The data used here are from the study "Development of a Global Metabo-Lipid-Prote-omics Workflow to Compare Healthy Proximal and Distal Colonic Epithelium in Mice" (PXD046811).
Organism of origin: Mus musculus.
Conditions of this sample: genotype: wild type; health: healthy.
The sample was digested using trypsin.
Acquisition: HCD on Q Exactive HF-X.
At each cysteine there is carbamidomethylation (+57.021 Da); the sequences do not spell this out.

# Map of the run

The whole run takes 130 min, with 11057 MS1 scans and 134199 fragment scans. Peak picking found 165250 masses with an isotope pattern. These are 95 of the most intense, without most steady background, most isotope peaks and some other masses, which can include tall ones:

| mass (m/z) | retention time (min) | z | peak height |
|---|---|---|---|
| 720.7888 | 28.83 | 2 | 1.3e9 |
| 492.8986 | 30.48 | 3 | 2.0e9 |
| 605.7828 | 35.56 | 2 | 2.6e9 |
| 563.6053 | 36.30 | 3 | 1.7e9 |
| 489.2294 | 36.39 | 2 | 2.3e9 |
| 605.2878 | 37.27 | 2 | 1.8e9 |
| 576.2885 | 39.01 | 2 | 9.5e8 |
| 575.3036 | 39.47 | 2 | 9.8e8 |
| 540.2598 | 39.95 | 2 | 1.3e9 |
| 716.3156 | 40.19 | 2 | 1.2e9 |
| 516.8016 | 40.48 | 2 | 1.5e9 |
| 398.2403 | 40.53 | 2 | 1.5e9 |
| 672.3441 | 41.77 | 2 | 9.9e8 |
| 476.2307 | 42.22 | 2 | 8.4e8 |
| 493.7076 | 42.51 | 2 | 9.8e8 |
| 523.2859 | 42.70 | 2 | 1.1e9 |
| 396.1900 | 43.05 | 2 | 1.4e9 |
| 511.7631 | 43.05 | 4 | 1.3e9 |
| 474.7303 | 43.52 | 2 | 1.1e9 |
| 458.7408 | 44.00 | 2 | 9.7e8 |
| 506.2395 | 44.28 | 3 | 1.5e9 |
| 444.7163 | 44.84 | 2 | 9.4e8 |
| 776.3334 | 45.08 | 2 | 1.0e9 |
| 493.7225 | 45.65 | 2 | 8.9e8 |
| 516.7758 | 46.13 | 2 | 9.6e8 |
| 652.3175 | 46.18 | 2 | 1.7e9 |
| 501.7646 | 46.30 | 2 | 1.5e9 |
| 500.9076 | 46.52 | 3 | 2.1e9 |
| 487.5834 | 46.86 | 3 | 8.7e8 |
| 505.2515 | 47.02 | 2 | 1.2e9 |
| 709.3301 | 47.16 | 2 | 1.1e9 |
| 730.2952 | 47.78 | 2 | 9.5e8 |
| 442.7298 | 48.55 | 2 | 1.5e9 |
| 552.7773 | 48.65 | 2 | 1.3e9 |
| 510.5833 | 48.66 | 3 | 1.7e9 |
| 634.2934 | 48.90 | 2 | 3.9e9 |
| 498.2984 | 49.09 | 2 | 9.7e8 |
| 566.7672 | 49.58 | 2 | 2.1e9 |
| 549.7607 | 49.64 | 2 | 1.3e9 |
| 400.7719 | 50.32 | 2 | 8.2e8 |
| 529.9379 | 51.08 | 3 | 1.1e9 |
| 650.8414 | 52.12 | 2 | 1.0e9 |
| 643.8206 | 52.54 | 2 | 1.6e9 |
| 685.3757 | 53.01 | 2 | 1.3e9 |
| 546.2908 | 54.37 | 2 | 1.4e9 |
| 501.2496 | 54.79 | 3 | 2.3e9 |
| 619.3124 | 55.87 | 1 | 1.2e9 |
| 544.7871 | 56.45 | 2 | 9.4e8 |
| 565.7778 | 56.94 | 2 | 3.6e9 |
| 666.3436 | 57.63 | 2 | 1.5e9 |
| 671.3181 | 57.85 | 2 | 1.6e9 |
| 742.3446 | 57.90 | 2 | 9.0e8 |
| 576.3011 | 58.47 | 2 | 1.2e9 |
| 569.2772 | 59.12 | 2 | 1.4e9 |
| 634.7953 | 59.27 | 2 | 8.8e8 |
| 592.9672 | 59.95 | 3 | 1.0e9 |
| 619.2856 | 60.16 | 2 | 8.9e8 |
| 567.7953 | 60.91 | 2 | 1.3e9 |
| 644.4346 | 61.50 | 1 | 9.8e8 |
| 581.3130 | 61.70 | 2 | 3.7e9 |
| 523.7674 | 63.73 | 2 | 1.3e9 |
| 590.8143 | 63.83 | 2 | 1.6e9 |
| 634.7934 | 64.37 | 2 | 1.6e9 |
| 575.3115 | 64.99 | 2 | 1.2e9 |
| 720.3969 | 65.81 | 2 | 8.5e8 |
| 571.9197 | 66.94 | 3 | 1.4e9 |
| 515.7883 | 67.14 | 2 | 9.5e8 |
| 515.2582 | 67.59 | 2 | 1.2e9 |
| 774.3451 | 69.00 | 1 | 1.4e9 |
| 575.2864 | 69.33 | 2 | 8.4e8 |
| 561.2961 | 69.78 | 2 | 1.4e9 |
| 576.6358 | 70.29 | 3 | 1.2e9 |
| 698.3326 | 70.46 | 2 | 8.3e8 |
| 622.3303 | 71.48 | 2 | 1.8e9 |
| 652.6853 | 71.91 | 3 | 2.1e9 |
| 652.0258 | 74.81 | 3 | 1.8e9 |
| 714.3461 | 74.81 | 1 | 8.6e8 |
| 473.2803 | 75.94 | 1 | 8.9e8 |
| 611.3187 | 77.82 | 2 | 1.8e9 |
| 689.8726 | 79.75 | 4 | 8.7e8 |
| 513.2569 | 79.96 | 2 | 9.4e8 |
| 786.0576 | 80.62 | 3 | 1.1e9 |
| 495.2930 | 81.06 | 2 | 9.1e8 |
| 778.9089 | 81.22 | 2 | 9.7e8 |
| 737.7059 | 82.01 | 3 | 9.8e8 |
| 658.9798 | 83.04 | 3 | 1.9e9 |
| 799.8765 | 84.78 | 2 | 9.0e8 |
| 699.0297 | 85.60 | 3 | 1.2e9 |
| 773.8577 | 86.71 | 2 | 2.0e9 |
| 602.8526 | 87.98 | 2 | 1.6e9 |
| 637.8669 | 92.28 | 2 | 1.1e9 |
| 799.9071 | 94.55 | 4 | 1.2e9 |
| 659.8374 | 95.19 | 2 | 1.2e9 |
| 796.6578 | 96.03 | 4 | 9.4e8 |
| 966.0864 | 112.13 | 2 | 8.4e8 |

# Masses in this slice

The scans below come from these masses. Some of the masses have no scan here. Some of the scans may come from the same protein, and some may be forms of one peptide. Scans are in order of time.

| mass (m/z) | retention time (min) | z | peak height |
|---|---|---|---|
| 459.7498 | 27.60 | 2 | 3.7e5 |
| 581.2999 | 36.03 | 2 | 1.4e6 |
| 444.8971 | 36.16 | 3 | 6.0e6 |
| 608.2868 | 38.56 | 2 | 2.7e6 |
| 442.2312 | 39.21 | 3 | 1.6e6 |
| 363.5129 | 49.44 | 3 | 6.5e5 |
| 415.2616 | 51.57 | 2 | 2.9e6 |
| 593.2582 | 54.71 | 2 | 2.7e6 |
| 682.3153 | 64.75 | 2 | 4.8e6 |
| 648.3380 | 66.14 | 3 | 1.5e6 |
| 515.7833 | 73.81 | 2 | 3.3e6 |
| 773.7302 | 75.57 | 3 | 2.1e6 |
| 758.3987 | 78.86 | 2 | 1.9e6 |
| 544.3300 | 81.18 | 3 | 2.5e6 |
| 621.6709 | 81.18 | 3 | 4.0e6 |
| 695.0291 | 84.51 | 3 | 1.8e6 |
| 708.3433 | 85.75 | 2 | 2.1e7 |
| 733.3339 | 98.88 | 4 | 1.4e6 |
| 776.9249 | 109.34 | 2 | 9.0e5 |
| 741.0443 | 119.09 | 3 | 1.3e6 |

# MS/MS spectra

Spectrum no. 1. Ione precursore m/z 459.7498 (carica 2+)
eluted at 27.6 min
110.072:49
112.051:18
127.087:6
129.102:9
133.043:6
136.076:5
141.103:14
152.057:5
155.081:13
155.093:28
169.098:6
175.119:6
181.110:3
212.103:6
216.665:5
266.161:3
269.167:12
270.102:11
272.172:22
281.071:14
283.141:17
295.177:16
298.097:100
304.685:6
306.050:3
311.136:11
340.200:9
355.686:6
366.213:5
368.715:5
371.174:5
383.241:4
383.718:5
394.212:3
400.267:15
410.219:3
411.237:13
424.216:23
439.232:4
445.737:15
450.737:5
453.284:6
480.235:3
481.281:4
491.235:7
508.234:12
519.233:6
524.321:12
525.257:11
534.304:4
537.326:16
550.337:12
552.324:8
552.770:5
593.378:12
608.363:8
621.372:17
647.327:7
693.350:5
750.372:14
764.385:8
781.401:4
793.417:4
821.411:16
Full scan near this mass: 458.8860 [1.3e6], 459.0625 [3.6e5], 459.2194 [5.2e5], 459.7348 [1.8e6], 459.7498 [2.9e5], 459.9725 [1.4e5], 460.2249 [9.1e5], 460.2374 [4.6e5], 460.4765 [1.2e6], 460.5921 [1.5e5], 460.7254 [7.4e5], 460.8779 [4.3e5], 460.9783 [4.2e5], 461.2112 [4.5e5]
Match: YFAKHPR (tentative); YFAHKPR (doubtful)
The peaks leave doubt about the order of one residue pair.
Assigned peaks for the leading candidate:
imm(H): 110.072
imm(Y): 136.076
y1: 175.119
y4^2: 269.167
y2: 272.172
y5^2: 304.685
b2: 311.136
y4: 537.326
y5: 608.363
b5: 647.327

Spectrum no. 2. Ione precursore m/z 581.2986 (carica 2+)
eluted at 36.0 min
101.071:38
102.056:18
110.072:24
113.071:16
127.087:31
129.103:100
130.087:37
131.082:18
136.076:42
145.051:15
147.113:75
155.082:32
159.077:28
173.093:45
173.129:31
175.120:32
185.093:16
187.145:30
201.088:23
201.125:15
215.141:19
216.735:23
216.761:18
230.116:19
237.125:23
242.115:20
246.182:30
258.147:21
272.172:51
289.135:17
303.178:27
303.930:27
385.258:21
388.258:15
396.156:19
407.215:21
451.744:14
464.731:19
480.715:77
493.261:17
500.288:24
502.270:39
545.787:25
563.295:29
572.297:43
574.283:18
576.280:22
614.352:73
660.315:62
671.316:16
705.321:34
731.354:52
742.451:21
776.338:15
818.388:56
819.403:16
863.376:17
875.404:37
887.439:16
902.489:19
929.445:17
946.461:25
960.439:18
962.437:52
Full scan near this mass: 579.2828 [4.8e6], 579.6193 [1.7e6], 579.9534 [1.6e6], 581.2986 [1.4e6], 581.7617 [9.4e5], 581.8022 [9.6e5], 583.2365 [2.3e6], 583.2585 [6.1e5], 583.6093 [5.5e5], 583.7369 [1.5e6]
Match: ASTCKPELQK (confident)
Assigned peaks:
imm(Q): 101.071
imm(E): 102.056
y1-18: 129.103
y1-17: 130.087
a2: 131.082
y1: 147.113
b2: 159.077
b3-18: 242.115
y2-17: 258.147
y3: 388.258
y7^2: 451.744
y8-18^2: 493.261
y8^2: 502.270
y9^2: 545.787
prec-18^2: 572.297
y5: 614.352
y6: 742.451
b8: 887.439
y7: 902.489

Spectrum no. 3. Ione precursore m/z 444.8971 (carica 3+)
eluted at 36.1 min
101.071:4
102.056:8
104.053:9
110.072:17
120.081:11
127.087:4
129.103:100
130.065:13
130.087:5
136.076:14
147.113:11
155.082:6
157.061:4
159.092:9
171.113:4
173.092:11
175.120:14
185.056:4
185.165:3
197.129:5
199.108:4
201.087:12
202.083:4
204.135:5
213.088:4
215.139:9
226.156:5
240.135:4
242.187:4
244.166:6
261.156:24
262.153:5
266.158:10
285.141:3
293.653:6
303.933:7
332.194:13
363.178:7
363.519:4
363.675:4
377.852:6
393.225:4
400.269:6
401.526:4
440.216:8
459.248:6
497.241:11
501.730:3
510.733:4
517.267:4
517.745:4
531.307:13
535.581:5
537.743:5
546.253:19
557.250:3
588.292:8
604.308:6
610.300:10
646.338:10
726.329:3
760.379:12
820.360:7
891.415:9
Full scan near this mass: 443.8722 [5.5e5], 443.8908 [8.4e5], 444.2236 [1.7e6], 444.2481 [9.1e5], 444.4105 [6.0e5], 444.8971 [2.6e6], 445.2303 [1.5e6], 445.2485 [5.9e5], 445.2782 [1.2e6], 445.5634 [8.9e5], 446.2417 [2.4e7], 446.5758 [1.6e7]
Match: LKAEMNDMRPK (confident)
Assigned peaks:
imm(E): 102.056
imm(M): 104.053
y1-18: 129.103
y1-17: 130.087
y1: 147.113
y2-18: 226.156
b2: 242.187
y2: 244.166
y4^2: 266.158
y3: 400.269
y8-18^2: 501.730
y8^2: 510.733
y4: 531.307
y9-17^2: 537.743
y9^2: 546.253
y10^2: 610.300
y5: 646.338
y6: 760.379
y7: 891.415

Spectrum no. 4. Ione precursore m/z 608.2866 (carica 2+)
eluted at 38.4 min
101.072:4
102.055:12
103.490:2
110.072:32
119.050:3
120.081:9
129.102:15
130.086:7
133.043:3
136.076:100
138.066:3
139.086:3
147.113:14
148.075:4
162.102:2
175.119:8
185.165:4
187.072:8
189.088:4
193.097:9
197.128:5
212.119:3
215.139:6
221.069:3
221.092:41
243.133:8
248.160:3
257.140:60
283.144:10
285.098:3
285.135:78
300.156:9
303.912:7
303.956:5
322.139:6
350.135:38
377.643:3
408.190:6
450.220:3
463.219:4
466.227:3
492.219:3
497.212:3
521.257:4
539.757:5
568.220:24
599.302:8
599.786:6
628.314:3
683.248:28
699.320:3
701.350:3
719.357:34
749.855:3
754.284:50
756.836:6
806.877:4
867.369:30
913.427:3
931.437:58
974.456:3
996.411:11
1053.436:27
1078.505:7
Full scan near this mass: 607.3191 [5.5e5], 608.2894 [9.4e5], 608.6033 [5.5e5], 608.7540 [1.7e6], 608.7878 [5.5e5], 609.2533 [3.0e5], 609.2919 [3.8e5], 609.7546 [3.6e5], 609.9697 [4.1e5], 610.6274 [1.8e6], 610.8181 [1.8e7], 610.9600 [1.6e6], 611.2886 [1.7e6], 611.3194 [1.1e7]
Match: HFPDPTASSEK (confident)
Assigned peaks:
imm(E): 102.055
imm(H): 110.072
imm(F): 120.081
y1-18: 129.102
y1-17: 130.086
y1: 147.113
a2: 257.140
b2: 285.135
y4: 450.220
y9^2: 466.227
b4: 497.212
y5: 521.257
y10^2: 539.757
y7-18: 701.350
y7: 719.357
y9-18: 913.427
y9: 931.437
y10: 1078.505

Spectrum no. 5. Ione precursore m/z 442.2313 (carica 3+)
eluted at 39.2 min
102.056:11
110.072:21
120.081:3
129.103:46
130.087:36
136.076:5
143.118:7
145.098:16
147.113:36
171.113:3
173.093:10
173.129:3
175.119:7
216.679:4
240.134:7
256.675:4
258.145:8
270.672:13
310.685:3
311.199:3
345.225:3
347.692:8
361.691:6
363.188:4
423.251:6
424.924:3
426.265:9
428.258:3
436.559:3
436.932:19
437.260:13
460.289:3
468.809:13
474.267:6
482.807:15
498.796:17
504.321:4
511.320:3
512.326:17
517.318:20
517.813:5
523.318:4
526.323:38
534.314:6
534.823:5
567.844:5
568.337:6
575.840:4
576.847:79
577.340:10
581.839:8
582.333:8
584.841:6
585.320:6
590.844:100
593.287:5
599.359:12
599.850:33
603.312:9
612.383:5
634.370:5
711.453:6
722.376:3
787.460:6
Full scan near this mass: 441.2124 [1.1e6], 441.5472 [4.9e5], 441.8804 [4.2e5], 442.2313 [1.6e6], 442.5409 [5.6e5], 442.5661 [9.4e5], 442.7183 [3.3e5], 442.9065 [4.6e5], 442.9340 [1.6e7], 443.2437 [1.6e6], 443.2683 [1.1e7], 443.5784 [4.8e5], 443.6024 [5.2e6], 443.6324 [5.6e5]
Match: WRELHEEAVR (fairly confident)
Assigned peaks:
imm(E): 102.056
imm(H): 110.072
y1: 175.119
y3: 345.225
b5^2: 361.691
prec-17^3: 436.559
y4: 474.267
b4: 585.320
y5: 603.312
b5: 722.376

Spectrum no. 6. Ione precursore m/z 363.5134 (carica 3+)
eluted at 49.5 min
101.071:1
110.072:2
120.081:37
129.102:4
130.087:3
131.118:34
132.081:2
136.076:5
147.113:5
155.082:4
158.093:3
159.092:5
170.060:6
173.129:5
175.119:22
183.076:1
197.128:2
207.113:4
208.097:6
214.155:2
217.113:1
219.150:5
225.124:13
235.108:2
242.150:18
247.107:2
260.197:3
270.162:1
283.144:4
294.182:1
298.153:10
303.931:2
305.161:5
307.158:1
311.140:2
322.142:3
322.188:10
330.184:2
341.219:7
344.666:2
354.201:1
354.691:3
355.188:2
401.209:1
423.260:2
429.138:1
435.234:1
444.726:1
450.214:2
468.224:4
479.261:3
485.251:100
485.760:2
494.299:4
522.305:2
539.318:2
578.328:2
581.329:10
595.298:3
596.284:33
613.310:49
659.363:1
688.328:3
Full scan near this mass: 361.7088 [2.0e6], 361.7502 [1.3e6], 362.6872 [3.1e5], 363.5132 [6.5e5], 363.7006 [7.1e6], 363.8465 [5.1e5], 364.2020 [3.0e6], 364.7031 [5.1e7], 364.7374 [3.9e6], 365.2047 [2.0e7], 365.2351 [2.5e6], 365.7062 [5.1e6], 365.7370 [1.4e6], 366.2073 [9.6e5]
Match: EASICHMLK (fairly confident)
Assigned peaks:
imm(H): 110.072
y1-18: 129.102
y1-17: 130.087
y1: 147.113
b2-18: 183.076
y2: 260.197
y5^2: 344.666
y7^2: 444.726
y5: 688.328

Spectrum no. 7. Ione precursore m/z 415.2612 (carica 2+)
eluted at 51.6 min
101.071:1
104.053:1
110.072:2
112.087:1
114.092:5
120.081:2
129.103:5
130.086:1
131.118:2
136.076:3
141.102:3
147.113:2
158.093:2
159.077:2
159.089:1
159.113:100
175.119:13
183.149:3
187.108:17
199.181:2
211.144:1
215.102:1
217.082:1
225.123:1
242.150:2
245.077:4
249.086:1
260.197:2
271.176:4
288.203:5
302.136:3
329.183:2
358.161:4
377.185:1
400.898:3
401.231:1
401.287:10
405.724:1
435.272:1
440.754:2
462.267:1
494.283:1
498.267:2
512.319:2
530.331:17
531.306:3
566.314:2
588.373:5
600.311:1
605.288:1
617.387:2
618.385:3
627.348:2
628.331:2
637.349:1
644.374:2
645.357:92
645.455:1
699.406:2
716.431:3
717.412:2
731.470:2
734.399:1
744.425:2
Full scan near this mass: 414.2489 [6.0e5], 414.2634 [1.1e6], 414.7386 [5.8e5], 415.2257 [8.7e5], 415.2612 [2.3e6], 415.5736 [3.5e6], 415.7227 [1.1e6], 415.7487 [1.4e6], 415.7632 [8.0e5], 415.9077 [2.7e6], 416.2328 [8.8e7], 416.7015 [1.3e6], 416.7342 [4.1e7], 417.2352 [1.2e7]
Match: IQSLQLK (leaning); LQQLSLK (doubtful)
Another sequence also explains some of the peaks.
Assigned peaks for the leading candidate:
imm(Q): 101.071
y1-18: 129.103
y1-17: 130.086
y1: 147.113
b2-17: 225.123
b2: 242.150
y2: 260.197
b3: 329.183
y5: 588.373
y6-17: 699.406
y6: 716.431
Apparently also in the isolation window: SVDEIIR, charge 2, m/z 416.23; its peaks: y1 175.119, b2 187.108, y2 288.203, b3 302.136, y3 401.287, y4 530.331, y5 645.357, y6 744.425

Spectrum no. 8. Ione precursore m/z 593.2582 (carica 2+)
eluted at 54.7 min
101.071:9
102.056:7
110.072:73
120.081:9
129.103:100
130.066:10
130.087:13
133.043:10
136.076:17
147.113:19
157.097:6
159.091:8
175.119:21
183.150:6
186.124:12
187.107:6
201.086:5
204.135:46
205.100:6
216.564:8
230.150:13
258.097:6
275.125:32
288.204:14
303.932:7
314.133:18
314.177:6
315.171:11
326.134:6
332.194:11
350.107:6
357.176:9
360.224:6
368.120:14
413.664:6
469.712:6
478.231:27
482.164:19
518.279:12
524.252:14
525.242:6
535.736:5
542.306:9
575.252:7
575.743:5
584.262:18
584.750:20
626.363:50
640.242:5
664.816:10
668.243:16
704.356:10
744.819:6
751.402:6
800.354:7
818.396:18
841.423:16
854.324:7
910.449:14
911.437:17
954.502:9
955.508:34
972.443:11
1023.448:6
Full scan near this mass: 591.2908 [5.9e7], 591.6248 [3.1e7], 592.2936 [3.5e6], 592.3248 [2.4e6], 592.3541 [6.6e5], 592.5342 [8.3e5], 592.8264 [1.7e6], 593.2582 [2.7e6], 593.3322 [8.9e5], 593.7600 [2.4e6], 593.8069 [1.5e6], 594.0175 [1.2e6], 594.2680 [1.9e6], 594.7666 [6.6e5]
Match: DDHNWWQGK (confident)
Assigned peaks:
imm(Q): 101.071
imm(H): 110.072
y1-18: 129.103
y1-17: 130.087
y1: 147.113
imm(W): 159.091
y2-18: 186.124
y2-17: 187.107
y2: 204.135
y3-17: 315.171
y3: 332.194
b3-18: 350.107
b3: 368.120
y7^2: 478.231
b4: 482.164
prec-17^2: 584.750
b5: 668.243
y5: 704.356
y6: 818.396
b6: 854.324

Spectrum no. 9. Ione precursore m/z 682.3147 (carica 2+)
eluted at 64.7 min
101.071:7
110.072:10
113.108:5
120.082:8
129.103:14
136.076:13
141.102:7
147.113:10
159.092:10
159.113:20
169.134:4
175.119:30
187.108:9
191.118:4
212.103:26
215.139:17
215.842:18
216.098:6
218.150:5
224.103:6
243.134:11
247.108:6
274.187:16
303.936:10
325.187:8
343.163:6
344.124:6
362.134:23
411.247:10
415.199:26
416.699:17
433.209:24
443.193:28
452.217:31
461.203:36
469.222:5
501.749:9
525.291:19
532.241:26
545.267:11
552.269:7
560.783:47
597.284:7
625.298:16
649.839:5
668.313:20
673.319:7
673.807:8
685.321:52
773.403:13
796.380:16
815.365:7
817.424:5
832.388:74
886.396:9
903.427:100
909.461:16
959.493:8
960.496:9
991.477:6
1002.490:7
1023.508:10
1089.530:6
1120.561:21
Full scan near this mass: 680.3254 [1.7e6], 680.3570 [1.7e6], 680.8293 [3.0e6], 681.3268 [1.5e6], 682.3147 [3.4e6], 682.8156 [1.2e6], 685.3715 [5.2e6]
Match: [-17.0265]-QYSVAFCNHVR (confident)
Assigned peaks:
imm(Q): 101.071
imm(H): 110.072
imm(F): 120.082
imm(Y): 136.076
internal-SV-28: 159.113
y1: 175.119
internal-SV: 187.108
a2: 247.108
y2: 274.187
y5^2: 343.163
b3-18: 344.124
b3: 362.134
y3: 411.247
y6^2: 416.699
a4: 433.209
b4-18: 443.193
y7^2: 452.217
b4: 461.203
y8^2: 501.749
y4: 525.291
b5: 532.241
y9^2: 545.267
prec-17^2: 673.807
y5: 685.321
y6-17: 815.365
y6: 832.388
y7-17: 886.396
y7: 903.427
y8: 1002.490
y9: 1089.530

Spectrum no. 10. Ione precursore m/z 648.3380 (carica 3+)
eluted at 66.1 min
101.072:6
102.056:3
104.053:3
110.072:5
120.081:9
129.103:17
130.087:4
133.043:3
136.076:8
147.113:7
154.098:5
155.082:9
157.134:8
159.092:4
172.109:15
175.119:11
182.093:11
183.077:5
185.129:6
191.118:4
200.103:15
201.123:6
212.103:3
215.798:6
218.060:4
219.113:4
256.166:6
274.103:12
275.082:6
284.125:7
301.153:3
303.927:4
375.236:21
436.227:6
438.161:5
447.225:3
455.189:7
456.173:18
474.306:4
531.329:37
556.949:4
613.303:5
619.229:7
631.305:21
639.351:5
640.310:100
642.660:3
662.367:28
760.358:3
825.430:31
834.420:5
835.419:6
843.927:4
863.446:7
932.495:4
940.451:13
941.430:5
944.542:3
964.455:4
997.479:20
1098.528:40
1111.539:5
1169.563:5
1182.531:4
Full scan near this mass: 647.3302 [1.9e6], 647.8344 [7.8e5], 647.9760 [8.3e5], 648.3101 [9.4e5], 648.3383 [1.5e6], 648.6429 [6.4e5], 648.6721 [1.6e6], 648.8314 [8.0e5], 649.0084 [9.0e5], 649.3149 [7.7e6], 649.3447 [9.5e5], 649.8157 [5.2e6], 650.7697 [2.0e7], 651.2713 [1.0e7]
Match: KQAEEVNAEWDKLNLR (tentative)
Assigned peaks:
imm(Q): 101.072
imm(E): 102.056
imm(W): 159.092
y1: 175.119
prec-17^3: 642.660
y14-17^2: 835.419
y14^2: 843.927
y7: 944.542
Apparently also in the isolation window: QATGDYMGVSLR, charge 2, m/z 649.31; its peaks: b2 200.103, b3 301.153, y3 375.236, y4 474.306, y5 531.329, y6 662.367, y7 825.430, y8 940.451, y9 997.479, y10 1098.528, y11 1169.563

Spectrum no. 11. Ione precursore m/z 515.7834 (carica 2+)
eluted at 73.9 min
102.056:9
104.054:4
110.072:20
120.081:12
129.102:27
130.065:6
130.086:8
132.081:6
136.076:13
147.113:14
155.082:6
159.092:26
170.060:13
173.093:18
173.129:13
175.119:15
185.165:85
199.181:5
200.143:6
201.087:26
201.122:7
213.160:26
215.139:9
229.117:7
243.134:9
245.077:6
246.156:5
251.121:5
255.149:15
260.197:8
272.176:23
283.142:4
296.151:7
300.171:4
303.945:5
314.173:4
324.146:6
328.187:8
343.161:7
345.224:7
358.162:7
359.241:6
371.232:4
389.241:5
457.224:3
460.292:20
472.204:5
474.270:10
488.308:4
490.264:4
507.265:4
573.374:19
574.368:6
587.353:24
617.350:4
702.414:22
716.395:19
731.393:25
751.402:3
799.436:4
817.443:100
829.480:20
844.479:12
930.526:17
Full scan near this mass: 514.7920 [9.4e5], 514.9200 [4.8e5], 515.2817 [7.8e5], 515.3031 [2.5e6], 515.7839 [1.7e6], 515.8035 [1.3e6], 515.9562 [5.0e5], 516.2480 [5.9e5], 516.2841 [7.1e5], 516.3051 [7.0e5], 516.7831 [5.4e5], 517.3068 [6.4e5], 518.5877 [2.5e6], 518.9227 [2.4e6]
Match: WLNEVELK (confident)
Assigned peaks:
imm(E): 102.056
y1-18: 129.102
y1-17: 130.086
y1: 147.113
imm(W): 159.092
y2: 260.197
a2: 272.176
b2: 300.171
y3-18: 371.232
y3: 389.241
y4: 488.308
prec-17^2: 507.265
y5: 617.350
y6: 731.393
y7: 844.479
Apparently also in the isolation window: VLDELTLAR, charge 2, m/z 515.30; its peaks: y1 175.119, b2 213.160, y2 246.156, b3 328.187, y3 359.241, y4 460.292, y5 573.374, y6 702.414, y7 817.443, y8 930.526

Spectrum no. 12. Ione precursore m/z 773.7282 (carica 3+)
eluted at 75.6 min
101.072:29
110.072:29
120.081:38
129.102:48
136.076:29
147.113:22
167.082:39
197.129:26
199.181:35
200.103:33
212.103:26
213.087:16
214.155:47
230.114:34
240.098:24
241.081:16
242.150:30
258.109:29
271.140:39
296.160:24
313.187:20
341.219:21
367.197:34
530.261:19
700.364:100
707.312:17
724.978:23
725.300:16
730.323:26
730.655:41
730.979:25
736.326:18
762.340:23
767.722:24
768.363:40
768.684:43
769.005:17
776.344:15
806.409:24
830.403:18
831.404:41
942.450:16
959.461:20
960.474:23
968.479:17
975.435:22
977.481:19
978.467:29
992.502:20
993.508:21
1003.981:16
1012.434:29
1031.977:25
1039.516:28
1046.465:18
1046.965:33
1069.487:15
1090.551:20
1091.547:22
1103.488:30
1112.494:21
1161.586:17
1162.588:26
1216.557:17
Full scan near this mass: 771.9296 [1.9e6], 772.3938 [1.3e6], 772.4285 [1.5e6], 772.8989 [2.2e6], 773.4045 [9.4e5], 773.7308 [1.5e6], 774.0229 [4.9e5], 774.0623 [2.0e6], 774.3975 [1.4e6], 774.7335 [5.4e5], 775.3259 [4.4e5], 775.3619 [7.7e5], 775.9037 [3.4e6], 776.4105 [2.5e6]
Match: QLAAYITDKVDAAQMPQEAQK (fairly confident)
Assigned peaks:
a1: 101.072
y1-18: 129.102
imm(Y): 136.076
y1: 147.113
a2: 214.155
b2: 242.150
internal-DAA: 258.109
internal-AAQ: 271.140
b3-17: 296.160
b3: 313.187
b4-17: 367.197
b5-17: 530.261
y6: 700.364
prec-18^3: 767.722
y15^2: 830.403
y7: 831.404
y8: 959.461
y17^2: 968.479
y19^2: 1039.516
y11: 1216.557

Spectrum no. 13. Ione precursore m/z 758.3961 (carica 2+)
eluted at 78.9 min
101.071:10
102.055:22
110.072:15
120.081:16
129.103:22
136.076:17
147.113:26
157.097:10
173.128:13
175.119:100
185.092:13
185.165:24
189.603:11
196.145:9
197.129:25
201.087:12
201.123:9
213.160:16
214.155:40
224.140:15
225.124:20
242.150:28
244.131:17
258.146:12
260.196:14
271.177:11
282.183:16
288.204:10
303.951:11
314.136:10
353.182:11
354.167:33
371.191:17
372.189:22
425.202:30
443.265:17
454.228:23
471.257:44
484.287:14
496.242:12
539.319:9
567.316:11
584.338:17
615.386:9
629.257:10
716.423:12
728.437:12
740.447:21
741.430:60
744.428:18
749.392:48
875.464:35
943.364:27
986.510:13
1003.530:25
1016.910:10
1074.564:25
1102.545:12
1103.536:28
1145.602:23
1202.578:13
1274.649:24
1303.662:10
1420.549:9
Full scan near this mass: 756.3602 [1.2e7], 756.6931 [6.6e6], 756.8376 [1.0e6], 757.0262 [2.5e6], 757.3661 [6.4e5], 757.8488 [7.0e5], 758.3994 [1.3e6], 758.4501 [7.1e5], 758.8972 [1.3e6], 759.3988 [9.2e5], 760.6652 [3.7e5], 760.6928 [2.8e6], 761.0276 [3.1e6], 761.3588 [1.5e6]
Match: QLEAAQMENQLLK (confident)
Assigned peaks:
a1: 101.071
imm(E): 102.055
y1-18: 129.103
y1: 147.113
a2: 214.155
b2-18: 224.140
b2-17: 225.124
b2: 242.150
y2: 260.196
b3-18: 353.182
b3-17: 354.167
b3: 371.191
b4-17: 425.202
b5-17: 496.242
y5: 615.386
y6: 744.428
prec-18^2: 749.392
y7: 875.464
y8-17: 986.510
y8: 1003.530
y9: 1074.564
y10: 1145.602
y11: 1274.649

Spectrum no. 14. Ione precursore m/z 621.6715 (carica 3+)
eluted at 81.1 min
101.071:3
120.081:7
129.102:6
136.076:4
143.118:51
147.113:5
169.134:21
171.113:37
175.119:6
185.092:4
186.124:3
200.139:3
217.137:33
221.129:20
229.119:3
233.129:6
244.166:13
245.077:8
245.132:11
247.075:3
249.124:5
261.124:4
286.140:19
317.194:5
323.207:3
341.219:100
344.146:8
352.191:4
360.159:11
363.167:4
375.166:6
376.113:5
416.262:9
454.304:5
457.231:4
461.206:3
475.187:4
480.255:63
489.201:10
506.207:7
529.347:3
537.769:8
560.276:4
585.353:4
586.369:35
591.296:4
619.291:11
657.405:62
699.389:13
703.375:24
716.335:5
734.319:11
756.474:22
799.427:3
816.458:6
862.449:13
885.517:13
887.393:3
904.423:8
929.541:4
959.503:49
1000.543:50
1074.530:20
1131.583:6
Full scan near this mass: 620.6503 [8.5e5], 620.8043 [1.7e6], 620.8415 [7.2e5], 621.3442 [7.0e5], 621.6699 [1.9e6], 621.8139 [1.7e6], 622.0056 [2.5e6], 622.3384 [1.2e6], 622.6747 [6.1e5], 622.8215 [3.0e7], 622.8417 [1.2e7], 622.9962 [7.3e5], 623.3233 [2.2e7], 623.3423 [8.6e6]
Match: TFNVNTGSLLLPSDTKR (fairly confident)
Assigned peaks:
imm(F): 120.081
y1: 175.119
a2: 221.129
b2: 249.124
y6^2: 352.191
b3: 363.167
y6: 703.375
b7-18: 716.335
y7-17: 799.427
y7: 816.458
y8: 929.541

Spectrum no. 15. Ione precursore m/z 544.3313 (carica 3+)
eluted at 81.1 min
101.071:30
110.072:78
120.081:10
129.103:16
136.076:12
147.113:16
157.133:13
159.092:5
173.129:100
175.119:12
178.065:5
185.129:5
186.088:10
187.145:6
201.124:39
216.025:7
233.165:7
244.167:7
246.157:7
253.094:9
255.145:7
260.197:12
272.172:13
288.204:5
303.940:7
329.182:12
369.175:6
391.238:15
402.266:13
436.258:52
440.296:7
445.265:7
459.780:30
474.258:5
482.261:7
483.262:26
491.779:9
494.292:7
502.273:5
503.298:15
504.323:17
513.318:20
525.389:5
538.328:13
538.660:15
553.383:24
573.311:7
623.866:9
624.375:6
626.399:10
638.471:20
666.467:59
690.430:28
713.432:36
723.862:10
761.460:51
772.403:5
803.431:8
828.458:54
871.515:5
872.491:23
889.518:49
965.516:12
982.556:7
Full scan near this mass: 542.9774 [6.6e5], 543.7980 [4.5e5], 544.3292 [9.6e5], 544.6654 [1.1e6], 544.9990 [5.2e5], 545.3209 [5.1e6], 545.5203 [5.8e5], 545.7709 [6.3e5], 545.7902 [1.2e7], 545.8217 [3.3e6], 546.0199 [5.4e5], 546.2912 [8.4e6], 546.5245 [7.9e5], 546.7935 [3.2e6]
Match: RLGLLLHDSIQIPR (confident)
Assigned peaks:
imm(Q): 101.071
imm(H): 110.072
y1: 175.119
internal-HD: 253.094
y2-17: 255.145
y2: 272.172
b7^2: 402.266
b4: 440.296
b8^2: 459.780
y8-18^2: 474.258
y8^2: 483.262
b9-18^2: 494.292
b9^2: 503.298
y4: 513.318
a5: 525.389
prec-18^3: 538.328
prec-17^3: 538.660
b5: 553.383
b11^2: 623.866
y5: 626.399
a6: 638.471
b6: 666.467
y6: 713.432
y7: 828.458
y8: 965.516
Apparently also in the isolation window: SLQASVLMIK, charge 2, m/z 545.32; its peaks: y1 147.113, b2 201.124, y2 260.197, b3 329.182, y3 391.238, y4 504.323, y7 761.460, y8 889.518

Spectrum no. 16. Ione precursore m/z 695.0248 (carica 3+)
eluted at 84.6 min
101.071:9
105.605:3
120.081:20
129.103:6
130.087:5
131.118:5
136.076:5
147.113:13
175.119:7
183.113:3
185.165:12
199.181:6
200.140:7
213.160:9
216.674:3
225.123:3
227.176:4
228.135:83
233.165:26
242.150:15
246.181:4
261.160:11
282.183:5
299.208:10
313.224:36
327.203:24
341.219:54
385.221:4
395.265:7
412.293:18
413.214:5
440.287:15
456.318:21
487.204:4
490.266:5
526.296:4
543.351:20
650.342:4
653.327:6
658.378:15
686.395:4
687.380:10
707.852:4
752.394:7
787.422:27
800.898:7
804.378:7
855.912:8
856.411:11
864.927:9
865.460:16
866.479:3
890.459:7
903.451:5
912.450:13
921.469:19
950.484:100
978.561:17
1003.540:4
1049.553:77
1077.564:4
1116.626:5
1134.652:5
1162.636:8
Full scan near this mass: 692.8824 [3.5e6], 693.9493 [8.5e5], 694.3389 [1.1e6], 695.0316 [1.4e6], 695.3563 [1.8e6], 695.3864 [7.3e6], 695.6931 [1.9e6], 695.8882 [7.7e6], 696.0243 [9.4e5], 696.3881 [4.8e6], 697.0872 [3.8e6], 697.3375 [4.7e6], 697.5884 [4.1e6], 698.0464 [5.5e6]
Match: IQIQWDEVQEQLQNRR (fairly confident)
Assigned peaks:
imm(Q): 101.071
y1: 175.119
b2-17: 225.123
b2: 242.150
y10^2: 650.342
y11^2: 707.852
y12^2: 800.898
y13-18^2: 855.912
y13-17^2: 856.411
y13^2: 864.927
y14^2: 921.469
Apparently also in the isolation window: GGLIVYEDSPLVK, charge 2, m/z 695.39; its peaks: y1 147.113, b3 228.135, y2 246.181, b4 341.219, b5 440.287, y4 456.318, y5 543.351, y6 658.378, y7 787.422, y8 950.484, y9 1049.553, y10 1162.636

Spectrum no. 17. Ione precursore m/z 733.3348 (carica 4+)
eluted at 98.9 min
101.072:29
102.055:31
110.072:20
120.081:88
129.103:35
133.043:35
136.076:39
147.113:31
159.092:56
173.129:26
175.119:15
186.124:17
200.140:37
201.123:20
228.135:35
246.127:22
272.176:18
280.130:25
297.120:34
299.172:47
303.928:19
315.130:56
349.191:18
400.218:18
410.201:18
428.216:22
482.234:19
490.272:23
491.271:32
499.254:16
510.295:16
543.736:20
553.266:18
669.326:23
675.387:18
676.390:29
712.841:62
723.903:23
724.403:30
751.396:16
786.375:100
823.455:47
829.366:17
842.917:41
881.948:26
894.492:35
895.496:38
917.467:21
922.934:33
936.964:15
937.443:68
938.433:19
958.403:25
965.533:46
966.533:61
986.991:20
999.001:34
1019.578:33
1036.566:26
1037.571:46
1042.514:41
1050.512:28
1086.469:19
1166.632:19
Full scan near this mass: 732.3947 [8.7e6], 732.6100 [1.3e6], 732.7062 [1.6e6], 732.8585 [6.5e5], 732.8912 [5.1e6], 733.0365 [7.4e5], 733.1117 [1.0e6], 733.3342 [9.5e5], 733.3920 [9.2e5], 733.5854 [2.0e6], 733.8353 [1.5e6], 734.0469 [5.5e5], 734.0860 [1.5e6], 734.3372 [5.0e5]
Match: WQHFTEEQCLFSTWLSEKEDAMK (confident)
Assigned peaks:
imm(Q): 101.072
imm(E): 102.055
imm(H): 110.072
imm(F): 120.081
y1-18: 129.103
imm(C(cam)): 133.043
y1: 147.113
imm(W): 159.092
y3: 349.191
b8^2: 543.736
y11^2: 669.326
y12^2: 712.841
y13^2: 786.375
b6: 829.366
y14^2: 842.917
y15^2: 922.934
b7: 958.403
y9: 1050.512
b8: 1086.469

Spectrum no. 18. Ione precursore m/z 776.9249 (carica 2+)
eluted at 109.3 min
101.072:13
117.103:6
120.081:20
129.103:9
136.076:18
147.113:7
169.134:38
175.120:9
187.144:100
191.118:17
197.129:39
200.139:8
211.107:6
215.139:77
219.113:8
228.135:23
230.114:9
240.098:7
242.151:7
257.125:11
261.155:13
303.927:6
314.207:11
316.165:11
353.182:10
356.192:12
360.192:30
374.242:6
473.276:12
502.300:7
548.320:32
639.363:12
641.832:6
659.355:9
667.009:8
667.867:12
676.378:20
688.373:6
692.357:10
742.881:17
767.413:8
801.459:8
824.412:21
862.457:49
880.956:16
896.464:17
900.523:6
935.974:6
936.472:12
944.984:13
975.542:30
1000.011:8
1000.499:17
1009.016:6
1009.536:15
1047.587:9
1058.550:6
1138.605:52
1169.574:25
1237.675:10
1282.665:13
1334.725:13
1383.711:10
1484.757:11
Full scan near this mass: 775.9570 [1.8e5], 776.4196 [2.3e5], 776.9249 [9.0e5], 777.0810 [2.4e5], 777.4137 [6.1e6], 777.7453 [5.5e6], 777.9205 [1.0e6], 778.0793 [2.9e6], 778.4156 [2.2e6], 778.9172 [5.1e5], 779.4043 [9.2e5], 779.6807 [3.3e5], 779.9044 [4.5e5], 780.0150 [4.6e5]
Match: AFPVYLWQPYLR (fairly confident)
Assigned peaks:
imm(Q): 101.072
imm(F): 120.081
imm(Y): 136.076
y1: 175.120
a2: 191.118
b2: 219.113
b3: 316.165
internal-PVY: 360.192
internal-PVYL: 473.276
y4: 548.320
y5-17: 659.355
y10^2: 667.867
y5: 676.378
y6: 862.457
y7: 975.542
y8: 1138.605
y9: 1237.675
y10: 1334.725

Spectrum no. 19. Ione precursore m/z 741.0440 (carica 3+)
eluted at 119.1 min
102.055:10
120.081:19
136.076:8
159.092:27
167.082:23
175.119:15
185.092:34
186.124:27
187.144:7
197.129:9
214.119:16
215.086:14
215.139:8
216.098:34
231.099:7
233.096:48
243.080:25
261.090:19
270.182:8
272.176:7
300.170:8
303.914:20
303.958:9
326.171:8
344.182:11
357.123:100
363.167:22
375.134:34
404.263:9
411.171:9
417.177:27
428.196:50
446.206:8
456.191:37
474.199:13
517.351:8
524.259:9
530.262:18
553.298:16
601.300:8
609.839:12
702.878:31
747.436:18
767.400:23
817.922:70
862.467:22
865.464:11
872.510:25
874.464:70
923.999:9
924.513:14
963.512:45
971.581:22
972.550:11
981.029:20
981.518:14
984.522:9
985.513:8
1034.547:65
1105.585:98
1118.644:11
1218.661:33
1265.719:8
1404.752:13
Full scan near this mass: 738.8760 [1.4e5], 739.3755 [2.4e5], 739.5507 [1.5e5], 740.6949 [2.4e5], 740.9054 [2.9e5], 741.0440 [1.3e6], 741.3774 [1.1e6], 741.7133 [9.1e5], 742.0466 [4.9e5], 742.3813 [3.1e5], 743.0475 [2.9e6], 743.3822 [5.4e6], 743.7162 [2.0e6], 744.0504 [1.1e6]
Match: EMNVLTEWLAATDTELTKR (confident)
Assigned peaks:
a1: 102.055
imm(W): 159.092
y1: 175.119
internal-NV-28: 186.124
internal-LT-28: 187.144
internal-LT-18: 197.129
internal-NV: 214.119
internal-LT: 215.139
internal-TE: 231.099
a2: 233.096
b2-18: 243.080
b2: 261.090
internal-WL-28: 272.176
internal-WL: 300.170
internal-LTE-18: 326.171
internal-LTE: 344.182
b3-18: 357.123
b3: 375.134
y3: 404.263
internal-TEW: 417.177
a4: 446.206
b4-18: 456.191
b4: 474.199
y4: 517.351
internal-LTEW: 530.262
y10^2: 553.298
y11^2: 609.839
y12^2: 702.878
y6: 747.436
y13^2: 767.400
y14^2: 817.922
y7: 862.467
y15-18^2: 865.464
y15^2: 874.464
y16^2: 923.999
y8: 963.512
y17^2: 981.029
y9: 1034.547
y10: 1105.585
y11: 1218.661
y12: 1404.752

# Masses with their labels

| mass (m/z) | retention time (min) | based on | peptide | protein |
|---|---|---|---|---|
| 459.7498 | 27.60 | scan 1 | YFAKHPR (uncertain) | Dmd, if the peptide is right |
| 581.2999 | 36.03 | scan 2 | ASTCKPELQK | Niban1 |
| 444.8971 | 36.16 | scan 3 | LKAEMNDMRPK | Dmd |
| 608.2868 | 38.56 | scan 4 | HFPDPTASSEK | Niban1 |
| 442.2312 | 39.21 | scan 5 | WRELHEEAVR | Dmd |
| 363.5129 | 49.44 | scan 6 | EASICHMLK | Cask |
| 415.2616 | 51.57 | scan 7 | IQSLQLK (uncertain) | Dmd, if the peptide is right |
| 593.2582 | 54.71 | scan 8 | DDHNWWQGK | Cask |
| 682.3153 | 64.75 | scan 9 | [-17.0265]-QYSVAFCNHVR | Niban1 |
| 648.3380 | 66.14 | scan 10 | KQAEEVNAEWDKLNLR (uncertain) | Dmd, if the peptide is right |
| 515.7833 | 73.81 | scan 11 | WLNEVELK | Dmd |
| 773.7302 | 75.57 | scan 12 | QLAAYITDKVDAAQMPQEAQK | Dmd |
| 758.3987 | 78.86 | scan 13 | QLEAAQMENQLLK | Myzap |
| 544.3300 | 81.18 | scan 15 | RLGLLLHDSIQIPR | Dmd |
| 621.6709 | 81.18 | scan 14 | TFNVNTGSLLLPSDTKR | Xrcc6 |
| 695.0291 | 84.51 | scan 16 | IQIQWDEVQEQLQNRR | Dmd |
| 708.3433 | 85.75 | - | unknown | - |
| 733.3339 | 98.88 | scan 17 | WQHFTEEQCLFSTWLSEKEDAMK | Dmd |
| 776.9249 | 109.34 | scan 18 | AFPVYLWQPYLR | Niban1 |
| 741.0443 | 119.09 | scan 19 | EMNVLTEWLAATDTELTKR | Dmd |

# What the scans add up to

- Scans 2, 4, 9 and 18: 4 peptides of Protein Niban 1 (Niban1, Q3UW53). These scans cover residues 35-45, 139-149, 160-171 and 512-521 of its 926 residues.
- Scans 3, 5, 11, 12, 15, 16, 17 and 19: 8 peptides of Dystrophin (Dmd, P11531). These scans cover residues 563-585, 1283-1290, 1353-1362, 1394-1414, 1581-1599, 1722-1732, 2550-2565 and 3226-3239 of its 3678 residues. Scans 1, 7 and 10 may belong here too.
- Scans 6 and 8: 2 peptides of Peripheral plasma membrane protein CASK (Cask, O70589). These scans cover residues 62-70 and 652-660 of its 926 residues.